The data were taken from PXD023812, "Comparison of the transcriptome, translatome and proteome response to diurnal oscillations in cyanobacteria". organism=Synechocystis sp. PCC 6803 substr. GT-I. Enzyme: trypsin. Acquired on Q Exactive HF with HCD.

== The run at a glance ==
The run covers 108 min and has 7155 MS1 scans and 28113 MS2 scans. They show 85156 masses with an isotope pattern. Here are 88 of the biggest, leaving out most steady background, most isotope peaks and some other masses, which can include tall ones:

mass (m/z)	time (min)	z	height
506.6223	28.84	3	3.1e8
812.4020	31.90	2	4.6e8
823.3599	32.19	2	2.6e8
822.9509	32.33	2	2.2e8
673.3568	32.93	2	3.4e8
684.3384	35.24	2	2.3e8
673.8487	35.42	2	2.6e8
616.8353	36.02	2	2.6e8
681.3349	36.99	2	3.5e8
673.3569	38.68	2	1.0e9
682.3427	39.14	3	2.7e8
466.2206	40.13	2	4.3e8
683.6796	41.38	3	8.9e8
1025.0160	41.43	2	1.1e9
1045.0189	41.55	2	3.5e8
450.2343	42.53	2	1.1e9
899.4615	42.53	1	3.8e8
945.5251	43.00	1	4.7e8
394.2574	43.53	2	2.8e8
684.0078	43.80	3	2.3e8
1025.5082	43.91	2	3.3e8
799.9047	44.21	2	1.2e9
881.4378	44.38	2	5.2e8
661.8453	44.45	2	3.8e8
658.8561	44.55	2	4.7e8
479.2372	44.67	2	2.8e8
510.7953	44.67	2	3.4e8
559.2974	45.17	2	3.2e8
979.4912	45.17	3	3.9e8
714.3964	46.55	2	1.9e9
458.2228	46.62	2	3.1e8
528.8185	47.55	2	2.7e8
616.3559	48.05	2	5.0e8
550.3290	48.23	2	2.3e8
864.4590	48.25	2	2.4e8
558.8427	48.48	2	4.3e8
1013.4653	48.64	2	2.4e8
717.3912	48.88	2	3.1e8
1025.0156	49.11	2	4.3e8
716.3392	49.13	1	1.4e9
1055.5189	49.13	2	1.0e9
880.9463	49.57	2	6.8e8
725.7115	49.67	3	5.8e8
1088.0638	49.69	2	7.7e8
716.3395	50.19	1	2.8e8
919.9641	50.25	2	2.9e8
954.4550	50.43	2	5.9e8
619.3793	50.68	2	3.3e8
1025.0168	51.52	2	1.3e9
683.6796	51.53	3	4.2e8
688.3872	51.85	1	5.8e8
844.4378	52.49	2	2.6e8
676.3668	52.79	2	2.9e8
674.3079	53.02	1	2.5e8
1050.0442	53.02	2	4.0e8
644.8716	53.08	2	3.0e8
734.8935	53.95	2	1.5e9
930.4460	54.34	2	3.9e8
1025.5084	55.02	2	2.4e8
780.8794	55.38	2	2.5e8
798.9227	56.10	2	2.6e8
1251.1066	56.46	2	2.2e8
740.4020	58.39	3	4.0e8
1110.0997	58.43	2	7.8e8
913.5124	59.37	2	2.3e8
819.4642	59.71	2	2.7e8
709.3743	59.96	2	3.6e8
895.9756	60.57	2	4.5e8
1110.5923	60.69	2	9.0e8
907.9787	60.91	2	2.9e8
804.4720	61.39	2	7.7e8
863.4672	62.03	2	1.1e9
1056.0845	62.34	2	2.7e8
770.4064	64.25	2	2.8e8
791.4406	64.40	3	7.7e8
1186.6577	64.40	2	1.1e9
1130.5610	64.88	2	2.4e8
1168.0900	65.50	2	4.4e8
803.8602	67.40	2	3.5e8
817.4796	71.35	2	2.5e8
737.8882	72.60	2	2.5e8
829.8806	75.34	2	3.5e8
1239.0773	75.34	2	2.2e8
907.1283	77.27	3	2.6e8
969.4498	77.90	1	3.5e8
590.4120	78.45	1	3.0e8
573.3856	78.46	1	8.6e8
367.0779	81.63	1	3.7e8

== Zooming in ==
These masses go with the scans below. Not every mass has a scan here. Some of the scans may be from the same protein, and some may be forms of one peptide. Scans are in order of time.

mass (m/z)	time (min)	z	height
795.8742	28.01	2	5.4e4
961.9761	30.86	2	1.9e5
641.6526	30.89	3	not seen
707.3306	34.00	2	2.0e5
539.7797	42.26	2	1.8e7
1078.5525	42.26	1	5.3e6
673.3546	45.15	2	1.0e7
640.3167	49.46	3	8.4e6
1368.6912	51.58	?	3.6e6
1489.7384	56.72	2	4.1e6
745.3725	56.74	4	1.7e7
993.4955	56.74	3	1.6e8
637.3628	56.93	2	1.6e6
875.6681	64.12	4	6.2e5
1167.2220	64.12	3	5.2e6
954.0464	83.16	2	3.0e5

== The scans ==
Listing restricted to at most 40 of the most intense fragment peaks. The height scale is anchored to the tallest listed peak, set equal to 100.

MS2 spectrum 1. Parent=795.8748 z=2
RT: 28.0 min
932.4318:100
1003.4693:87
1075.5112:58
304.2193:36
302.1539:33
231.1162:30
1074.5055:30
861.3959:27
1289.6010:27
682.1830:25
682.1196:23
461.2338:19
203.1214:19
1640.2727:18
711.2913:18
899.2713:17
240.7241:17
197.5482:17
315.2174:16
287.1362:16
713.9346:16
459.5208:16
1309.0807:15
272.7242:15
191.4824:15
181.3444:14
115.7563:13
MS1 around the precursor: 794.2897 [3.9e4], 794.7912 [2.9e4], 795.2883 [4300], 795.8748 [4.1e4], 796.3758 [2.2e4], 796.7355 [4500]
Peaks accounted for:
- 461.2338: y4
- 861.3959: y8
- 932.4318: y9 +A
- 1003.4693: y10 +A
- 1074.5055: y11 +A
- 1289.6010: y13 +SQ
- 231.1162: b2 +VM
- 302.1539: b3 +A
- 203.1214: a2
- 287.1362: int ASQ
Best hit: VMASQAAAEAAEDQAK
Confidence: 90%
From: DNA mismatch repair protein MutS (mutS, P73769)

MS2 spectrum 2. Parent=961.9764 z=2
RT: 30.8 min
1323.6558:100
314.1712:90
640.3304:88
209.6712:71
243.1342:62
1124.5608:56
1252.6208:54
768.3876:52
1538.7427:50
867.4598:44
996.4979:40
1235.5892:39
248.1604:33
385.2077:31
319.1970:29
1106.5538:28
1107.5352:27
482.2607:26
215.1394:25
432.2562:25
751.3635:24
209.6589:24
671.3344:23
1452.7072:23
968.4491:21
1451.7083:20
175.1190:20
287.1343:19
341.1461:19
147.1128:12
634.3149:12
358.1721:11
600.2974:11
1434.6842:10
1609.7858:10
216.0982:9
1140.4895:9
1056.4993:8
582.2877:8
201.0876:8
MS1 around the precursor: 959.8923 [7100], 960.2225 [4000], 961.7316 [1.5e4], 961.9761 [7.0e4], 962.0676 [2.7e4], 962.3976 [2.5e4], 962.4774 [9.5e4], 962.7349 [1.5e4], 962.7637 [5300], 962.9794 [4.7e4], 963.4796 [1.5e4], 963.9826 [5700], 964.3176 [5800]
Peaks accounted for:
- 147.1128: y1 +K
- 248.1604: y2 +T
- 319.1970: y3 +A
- 482.2607: y4 +Y
- 640.3304: y6 +GT
- 768.3876: y7 +Q
- 867.4598: y8 +V
- 996.4979: y9 +E
- 1124.5608: y10 +Q
- 1252.6208: y11 +Q
- 1323.6558: y12 +A
- 1451.7083: y13 +Q
- 1538.7427: y14 +S
- 1609.7858: y15 +A
- 243.1342: b2 +LE
- 314.1712: b3 +A
- 385.2077: b4 +A
- 600.2974: b6 +SQ
- 671.3344: b7 +A
- 1056.4993: b10 +QQE
- 751.3635: y7-NH3
- 1106.5538: y10-H2O
- 1107.5352: y10-NH3
- 1235.5892: y11-NH3
- 1434.6842: y13-NH3
- 582.2877: b6-H2O
- 215.1394: a2
- 201.0876: int EA
- 216.0982: int SQ
- 287.1343: int ASQ
- 358.1721: int AASQ
- 1452.7072: y13 isotope
Best hit: LEAASQAQQEVQGTYATK
Confidence: 99%
From: Chromosome partition protein Smc (smc, P73340)

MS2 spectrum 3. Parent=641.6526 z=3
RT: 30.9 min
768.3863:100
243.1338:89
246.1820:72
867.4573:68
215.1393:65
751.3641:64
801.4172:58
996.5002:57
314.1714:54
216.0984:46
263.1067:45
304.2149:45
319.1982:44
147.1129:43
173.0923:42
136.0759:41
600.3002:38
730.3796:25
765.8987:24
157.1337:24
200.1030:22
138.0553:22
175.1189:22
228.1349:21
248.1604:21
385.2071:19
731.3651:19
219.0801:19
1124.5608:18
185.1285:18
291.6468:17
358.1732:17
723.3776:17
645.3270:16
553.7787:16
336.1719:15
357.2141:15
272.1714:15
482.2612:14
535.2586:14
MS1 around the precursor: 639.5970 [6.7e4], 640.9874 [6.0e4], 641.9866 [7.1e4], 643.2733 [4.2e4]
The same neutral mass as scan 2, at another charge and at about the same time. Shared peaks include that scan's y1, y2, y3, y4, y7, y8, y9 and y10.
Peaks accounted for:
- 147.1129: y1 +K
- 248.1604: y2 +T
- 319.1982: y3 +A
- 482.2612: y4 +Y
- 768.3863: y7 +QGT
- 867.4573: y8 +V
- 996.5002: y9 +E
- 1124.5608: y10 +Q
- 243.1338: b2 +LE
- 314.1714: b3 +A
- 385.2071: b4 +A
- 600.3002: b6 +SQ
- 751.3641: y7-NH3
- 553.7787: y10-H2O^2
- 215.1393: a2
- 357.2141: a4
- 173.0923: int AT
- 200.1030: int QA
- 216.0984: int SQ
- 228.1349: int VQ
- 358.1732: int AASQ
- 136.0759: Imm-Y
Best hit: LEAASQAQQEVQGTYATK
Confidence: 99%
From: Chromosome partition protein Smc (smc, P73340)

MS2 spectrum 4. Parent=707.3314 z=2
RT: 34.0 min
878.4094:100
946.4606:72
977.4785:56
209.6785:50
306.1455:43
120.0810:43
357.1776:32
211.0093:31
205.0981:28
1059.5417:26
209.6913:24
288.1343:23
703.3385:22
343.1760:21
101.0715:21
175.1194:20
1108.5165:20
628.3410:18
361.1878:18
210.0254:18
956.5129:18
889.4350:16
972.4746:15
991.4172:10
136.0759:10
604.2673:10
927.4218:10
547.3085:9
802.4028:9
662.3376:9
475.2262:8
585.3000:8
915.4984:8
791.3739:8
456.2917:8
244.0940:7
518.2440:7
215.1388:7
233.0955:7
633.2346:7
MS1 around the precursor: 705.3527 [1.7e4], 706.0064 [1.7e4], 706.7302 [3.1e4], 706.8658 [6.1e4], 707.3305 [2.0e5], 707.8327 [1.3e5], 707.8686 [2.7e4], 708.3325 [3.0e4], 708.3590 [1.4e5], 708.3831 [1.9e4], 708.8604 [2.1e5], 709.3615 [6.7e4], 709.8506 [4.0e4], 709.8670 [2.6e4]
Peaks accounted for:
- 547.3085: y5
- 662.3376: y6 +D
- 791.3739: y7 +E
- 878.4094: y8 +S
- 977.4785: y9 +V
- 1108.5165: y10 +M
- 205.0981: b2 +FG
- 306.1455: b3 +T
- 288.1343: b3-H2O
- 518.2440: b5-H2O
- 120.0810: Imm-F
Best hit: FGTMVSEDTAEVK
Confidence: 99%
From: Chromosome partition protein Smc (smc, P73340)

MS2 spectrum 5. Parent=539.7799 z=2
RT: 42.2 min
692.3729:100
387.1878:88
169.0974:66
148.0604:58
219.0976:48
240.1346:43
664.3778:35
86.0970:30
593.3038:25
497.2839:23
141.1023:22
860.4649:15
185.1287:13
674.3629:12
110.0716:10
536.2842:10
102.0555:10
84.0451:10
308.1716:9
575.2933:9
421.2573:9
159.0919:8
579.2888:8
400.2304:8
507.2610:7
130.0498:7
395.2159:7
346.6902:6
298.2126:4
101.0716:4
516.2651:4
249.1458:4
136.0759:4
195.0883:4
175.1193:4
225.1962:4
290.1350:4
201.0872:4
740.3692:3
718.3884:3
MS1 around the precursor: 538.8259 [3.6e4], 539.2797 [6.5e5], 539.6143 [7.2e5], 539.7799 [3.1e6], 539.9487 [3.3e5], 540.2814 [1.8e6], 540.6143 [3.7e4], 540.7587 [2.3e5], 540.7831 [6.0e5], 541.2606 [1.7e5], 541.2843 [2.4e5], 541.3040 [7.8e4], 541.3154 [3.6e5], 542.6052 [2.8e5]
Peaks accounted for:
- 148.0604: y1 +E
- 219.0976: y2 +A
- 290.1350: y3 +A
- 387.1878: y4 +P
- 195.0883: b2 +HG
- 308.1716: b3 +L
- 421.2573: b4 +L
- 536.2842: b5 +D
- 593.3038: b6 +G
- 692.3729: b7 +V
- 346.6902: b7^2
- 395.2159: b8^2 +P
- 860.4649: b9 +A
- 130.0498: y1-H2O
- 201.0872: y2-H2O
- 575.2933: b6-H2O
- 674.3629: b7-H2O
- 664.3778: a7
- 141.1023: int PA-CO
- 169.0974: int PA
- 240.1346: int PAA
- 84.0451: Imm-E-H2O
- 86.0970: Imm-L/I
- 102.0555: Imm-E
- 110.0716: Imm-H
Best hit: HGLLDGVPAAE
Confidence: 99%
From: Sll1106 protein (sll1106, P74720)
Likely co-fragmented peptide: IALVYGQMNEPPGAR [z=3] - y1 175.1193, b2 185.1287, b3 298.2126, y4 400.2304, y5 497.2839, y7 740.3692

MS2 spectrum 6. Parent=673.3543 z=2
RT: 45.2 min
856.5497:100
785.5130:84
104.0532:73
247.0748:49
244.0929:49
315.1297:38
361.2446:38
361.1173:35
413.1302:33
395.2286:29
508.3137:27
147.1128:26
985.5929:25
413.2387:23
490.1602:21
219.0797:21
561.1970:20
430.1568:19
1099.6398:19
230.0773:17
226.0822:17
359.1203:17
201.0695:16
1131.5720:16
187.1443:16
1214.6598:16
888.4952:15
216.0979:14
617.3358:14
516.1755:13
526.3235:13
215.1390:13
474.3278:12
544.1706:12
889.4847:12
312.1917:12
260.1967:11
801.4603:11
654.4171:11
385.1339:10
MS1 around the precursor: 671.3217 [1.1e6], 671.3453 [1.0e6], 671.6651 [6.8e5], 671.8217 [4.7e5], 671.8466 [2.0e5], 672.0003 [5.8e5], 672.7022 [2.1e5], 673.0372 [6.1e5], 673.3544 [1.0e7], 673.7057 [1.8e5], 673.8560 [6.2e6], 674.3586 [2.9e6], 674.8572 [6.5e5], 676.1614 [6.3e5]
Peaks accounted for:
- 147.1128: y1 +K
- 260.1967: y2 +I
- 361.2446: y3 +T
- 474.3278: y4 +I
- 785.5130: y7 +LPT
- 856.5497: y8 +A
- 985.5929: y9 +E
- 1099.6398: y10 +N
- 1214.6598: y11 +D
- 247.0748: b2 +MD
- 361.1173: b3 +N
- 490.1602: b4 +E
- 561.1970: b5 +A
- 654.4171: y6-H2O
- 544.1706: b5-NH3
- 219.0797: a2
- 187.1443: int TI-CO
- 215.1390: int TI
- 216.0979: int NE-CO
- 226.0822: int NE-H2O
- 230.0773: int DN
- 244.0929: int NE
- 312.1917: int LPT
- 315.1297: int NEA
- 359.1203: int DNE
- 413.2387: int PTIT
- 430.1568: int DNEA
- 526.3235: int PTITI
- 104.0532: Imm-M
Best hit: MDNEALPTITIK
Confidence: 99%
From: Slr0398 protein (slr0398, P74428)

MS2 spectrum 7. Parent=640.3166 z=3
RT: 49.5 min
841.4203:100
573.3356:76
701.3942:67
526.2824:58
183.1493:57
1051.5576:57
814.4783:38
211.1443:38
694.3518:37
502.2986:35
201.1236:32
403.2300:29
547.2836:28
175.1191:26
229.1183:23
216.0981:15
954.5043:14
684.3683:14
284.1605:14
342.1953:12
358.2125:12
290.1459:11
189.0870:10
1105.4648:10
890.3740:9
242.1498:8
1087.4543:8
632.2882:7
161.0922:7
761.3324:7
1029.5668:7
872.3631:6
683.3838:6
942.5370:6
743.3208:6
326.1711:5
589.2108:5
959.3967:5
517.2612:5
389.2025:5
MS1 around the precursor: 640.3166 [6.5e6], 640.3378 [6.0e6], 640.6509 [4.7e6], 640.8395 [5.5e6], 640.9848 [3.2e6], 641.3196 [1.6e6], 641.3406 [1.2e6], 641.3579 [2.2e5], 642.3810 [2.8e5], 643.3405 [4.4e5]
Peaks accounted for:
- 175.1191: y1 +R
- 290.1459: y2 +D
- 403.2300: y3 +L
- 502.2986: y4 +V
- 573.3356: y5 +A
- 701.3942: y6 +Q
- 814.4783: y7 +L
- 942.5370: y8 +Q
- 1029.5668: y9 +S
- 189.0870: b2 +TS
- 389.2025: b4 +LS
- 517.2612: b5 +Q
- 632.2882: b6 +D
- 761.3324: b7 +E
- 890.3740: b8 +E
- 1105.4648: b10 +SQ
- 683.3838: y6-H2O
- 684.3683: y6-NH3
- 342.1953: y6-H2O^2
- 284.1605: b3-H2O
- 743.3208: b7-H2O
- 872.3631: b8-H2O
- 959.3967: b9-H2O
- 1087.4543: b10-H2O
- 161.0922: a2
- 201.1236: int SL
- 216.0981: int SQ
- 242.1498: int QL
Best hit: TSLSQDEESQLQAVLDR
Confidence: 99%
From: Sll1106 protein (sll1106, P74720)
Likely co-fragmented peptide: VEPIFFGSVER [z=2] - b2 229.1183, b3 326.1711, y5 547.2836, y6 694.3518, y7 841.4203, y8 954.5043, y9 1051.5576

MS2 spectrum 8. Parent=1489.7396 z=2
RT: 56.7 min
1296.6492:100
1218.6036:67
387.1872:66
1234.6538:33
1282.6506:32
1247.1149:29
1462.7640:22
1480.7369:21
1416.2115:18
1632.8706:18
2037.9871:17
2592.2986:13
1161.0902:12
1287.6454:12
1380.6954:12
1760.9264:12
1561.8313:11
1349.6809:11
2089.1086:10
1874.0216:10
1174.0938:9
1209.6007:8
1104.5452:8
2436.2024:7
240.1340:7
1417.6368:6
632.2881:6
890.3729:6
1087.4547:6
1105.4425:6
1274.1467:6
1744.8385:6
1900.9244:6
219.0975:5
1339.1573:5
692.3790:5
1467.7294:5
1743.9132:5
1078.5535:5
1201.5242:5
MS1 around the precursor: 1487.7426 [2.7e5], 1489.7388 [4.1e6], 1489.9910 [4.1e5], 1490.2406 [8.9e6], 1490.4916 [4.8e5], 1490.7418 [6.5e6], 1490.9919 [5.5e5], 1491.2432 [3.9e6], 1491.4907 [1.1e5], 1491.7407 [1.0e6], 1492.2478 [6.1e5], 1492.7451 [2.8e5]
Relative to scan 7, the neutral mass is about 1059.54 Da heavier. Recurring here: scan 7's b6 and b8. Shifted by that mass: that scan's y1 to 1234.6538 (y12 here), y2 to 1349.6809 (y13 here), y3 to 1462.7640 (y14 here), y4 to 1561.8313 (y15 here), y5 to 1632.8706 (y16 here).
Peaks accounted for:
- 219.0975: y2 +AE
- 387.1872: y4 +PA
- 1078.5535: y11
- 1234.6538: y12 +R
- 1349.6809: y13 +D
- 1462.7640: y14 +L
- 1561.8313: y15 +V
- 1632.8706: y16 +A
- 1760.9264: y17 +Q
- 1874.0216: y18 +L
- 2089.1086: y20 +SQ
- 1174.0938: y22^2 +EE
- 1339.1573: y25^2 +SQD
- 632.2881: b6
- 890.3729: b8 +EE
- 1417.6368: b13
- 1744.8385: b16 +VLD
- 1900.9244: b17 +R
- 2037.9871: b18 +H
- 1104.5452: b20^2 +GL
- 1161.0902: b21^2 +L
- 2436.2024: b22 +D
- 1218.6036: b22^2
- 1247.1149: b23^2 +G
- 2592.2986: b24 +V
- 1296.6492: b24^2
- 1380.6954: b26^2 +PA
- 1416.2115: b27^2 +A
- 1743.9132: y17-NH3
- 1087.4547: b10-H2O
- 1201.5242: b11-NH3
- 1209.6007: b22-H2O^2
- 1287.6454: b24-H2O^2
- 1480.7369: prec-H2O^2
- 240.1340: int PAA
Best hit: TSLSQDEESQLQAVLDRHGLLDGVPAAE
Confidence: 99%
From: Sll1106 protein (sll1106, P74720)

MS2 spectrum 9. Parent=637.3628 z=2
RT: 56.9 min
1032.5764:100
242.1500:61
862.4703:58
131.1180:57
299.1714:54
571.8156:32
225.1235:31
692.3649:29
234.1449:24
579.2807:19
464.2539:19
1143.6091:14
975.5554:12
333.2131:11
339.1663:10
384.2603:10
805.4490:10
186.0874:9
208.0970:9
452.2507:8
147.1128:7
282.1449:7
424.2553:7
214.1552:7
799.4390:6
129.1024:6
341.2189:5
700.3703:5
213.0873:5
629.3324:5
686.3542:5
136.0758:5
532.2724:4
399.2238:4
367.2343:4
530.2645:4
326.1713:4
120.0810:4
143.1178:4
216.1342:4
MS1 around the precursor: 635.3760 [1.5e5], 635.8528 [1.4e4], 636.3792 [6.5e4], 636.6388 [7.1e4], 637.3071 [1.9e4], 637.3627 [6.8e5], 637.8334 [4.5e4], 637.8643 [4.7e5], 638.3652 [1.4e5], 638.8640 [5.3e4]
Peaks accounted for:
- 147.1128: y1 +K
- 234.1449: y2 +S
- 333.2131: y3 +V
- 464.2539: y4 +M
- 579.2807: y5 +D
- 692.3649: y6 +L
- 805.4490: y7 +L
- 862.4703: y8 +G
- 975.5554: y9 +L
- 1032.5764: y10 +G
- 242.1500: b2 +IQ
- 299.1714: b3 +G
- 129.1024: y1-H2O
- 216.1342: y2-H2O
- 1143.6091: y11-NH3
- 571.8156: y11-H2O^2
- 225.1235: b2-NH3
- 282.1449: b3-NH3
- 452.2507: b5-NH3
- 214.1552: a2
- 186.0874: int QG
- 341.2189: int GLGL
- 399.2238: int GLLD
Best hit: IQGLGLLDMVSK
Confidence: 99%
From: Lipid II isoglutaminyl synthase (glutamine-hydrolyzing) subunit GatD (gatD, P73734)

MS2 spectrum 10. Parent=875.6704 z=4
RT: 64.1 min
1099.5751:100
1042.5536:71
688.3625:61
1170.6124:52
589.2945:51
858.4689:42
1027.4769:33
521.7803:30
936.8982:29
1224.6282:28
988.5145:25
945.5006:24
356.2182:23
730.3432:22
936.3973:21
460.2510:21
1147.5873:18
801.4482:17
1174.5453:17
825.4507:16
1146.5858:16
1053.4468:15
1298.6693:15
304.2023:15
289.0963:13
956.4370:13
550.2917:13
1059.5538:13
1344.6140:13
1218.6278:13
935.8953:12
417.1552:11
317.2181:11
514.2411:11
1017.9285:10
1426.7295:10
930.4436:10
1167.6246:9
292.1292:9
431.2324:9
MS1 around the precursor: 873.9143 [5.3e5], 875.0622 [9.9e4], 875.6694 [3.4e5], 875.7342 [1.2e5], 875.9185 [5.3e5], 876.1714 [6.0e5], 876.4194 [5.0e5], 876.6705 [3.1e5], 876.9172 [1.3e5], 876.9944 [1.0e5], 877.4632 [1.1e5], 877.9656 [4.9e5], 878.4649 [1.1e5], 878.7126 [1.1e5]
Peaks accounted for:
- 460.2510: y4
- 589.2945: y5 +E
- 688.3625: y6 +V
- 801.4482: y7 +L
- 858.4689: y8 +G
- 945.5006: y9 +S
- 1042.5536: y10 +P
- 521.7803: y10^2
- 1099.5751: y11 +G
- 550.2917: y11^2
- 1170.6124: y12 +A
- 1298.6693: y13 +Q
- 1426.7295: y14 +Q
- 356.2182: b3 +IIE
- 730.3432: b6 +VDC[+57.0215]
- 956.4370: b8 +PE
- 1027.4769: b9 +A
- 1174.5453: b10 +F
- 930.4436: y17-H2O^2
- 1344.6140: b12-H2O
- 289.0963: int C[+57.0215]Q
- 292.1292: int QY
- 417.1552: int C[+57.0215]QQ
Best hit: IIEVDC[+57.0215]PEAFSTFLQYC[+57.0215]QQAGPSGLVERPTS
Confidence: 99%
From: Slr0398 protein (slr0398, P74428)

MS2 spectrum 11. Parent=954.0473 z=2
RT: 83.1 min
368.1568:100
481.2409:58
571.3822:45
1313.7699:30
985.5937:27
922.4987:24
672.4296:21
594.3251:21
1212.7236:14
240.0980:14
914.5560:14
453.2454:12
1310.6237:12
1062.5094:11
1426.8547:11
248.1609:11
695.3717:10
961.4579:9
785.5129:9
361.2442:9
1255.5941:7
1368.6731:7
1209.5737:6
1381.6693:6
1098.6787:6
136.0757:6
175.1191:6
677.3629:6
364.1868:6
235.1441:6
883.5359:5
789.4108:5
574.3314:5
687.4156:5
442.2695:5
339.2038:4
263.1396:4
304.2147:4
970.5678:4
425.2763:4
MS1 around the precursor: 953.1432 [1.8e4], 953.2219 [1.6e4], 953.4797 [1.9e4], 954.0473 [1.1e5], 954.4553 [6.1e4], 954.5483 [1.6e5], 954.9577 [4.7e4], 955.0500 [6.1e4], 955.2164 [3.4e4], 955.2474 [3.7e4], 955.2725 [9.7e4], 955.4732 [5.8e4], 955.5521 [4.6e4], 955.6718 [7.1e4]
Peaks accounted for:
- 248.1609: y2 +TK
- 361.2442: y3 +L
- 571.3822: y5 +PL
- 672.4296: y6 +T
- 785.5129: y7 +L
- 914.5560: y8 +E
- 985.5937: y9 +A
- 1098.6787: y10 +L
- 1212.7236: y11 +N
- 1313.7699: y12 +T
- 1426.8547: y13 +L
- 240.0980: b2 +[-17.0265]-QQ
- 368.1568: b3 +Q
- 481.2409: b4 +L
- 594.3251: b5 +L
- 695.3717: b6 +T
- 922.4987: b8 +NL
- 677.3629: b6-H2O
- 453.2454: a4
- 425.2763: int LTPL
- 442.2695: int LLTN
Best hit: [-17.0265]-QQQLLTNLAELTPLLTK
Confidence: 99%
From: Chromosome partition protein Smc (smc, P73340)

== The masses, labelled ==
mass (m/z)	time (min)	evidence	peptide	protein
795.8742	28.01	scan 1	VMASQAAAEAAEDQAK	mutS
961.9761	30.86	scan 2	LEAASQAQQEVQGTYATK	smc
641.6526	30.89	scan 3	LEAASQAQQEVQGTYATK	smc
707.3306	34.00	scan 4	FGTMVSEDTAEVK	smc
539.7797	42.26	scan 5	HGLLDGVPAAE	Sll1106 protein (P74720)
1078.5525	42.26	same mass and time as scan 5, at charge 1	HGLLDGVPAAE	Sll1106 protein (P74720)
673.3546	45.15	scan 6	MDNEALPTITIK	Slr0398 protein (P74428)
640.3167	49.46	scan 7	TSLSQDEESQLQAVLDR	Sll1106 protein (P74720)
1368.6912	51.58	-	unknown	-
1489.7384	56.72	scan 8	TSLSQDEESQLQAVLDRHGLLDGVPAAE	Sll1106 protein (P74720)
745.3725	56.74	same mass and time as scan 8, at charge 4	TSLSQDEESQLQAVLDRHGLLDGVPAAE	Sll1106 protein (P74720)
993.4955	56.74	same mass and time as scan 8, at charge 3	TSLSQDEESQLQAVLDRHGLLDGVPAAE	Sll1106 protein (P74720)
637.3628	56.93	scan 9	IQGLGLLDMVSK	gatD
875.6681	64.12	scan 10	IIEVDC[+57.0215]PEAFSTFLQYC[+57.0215]QQAGPSGLVERPTS	Slr0398 protein (P74428)
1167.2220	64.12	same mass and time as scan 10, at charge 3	IIEVDC[+57.0215]PEAFSTFLQYC[+57.0215]QQAGPSGLVERPTS	Slr0398 protein (P74428)
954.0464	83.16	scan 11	[-17.0265]-QQQLLTNLAELTPLLTK	smc

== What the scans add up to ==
- Scans 2, 3, 4 and 11: 3 peptides of Chromosome partition protein Smc (smc, P73340). These scans cover residues 437-453, 517-534 and 690-702 of its 1200 residues.
- Scans 5, 7 and 8: 3 peptides of Sll1106 protein (sll1106, P74720). These scans cover residues 144-171 of its 171 residues.
- Scans 6 and 10: 2 peptides of Slr0398 protein (slr0398, P74428). These scans cover residues 100-111 and 131-161 of its 161 residues.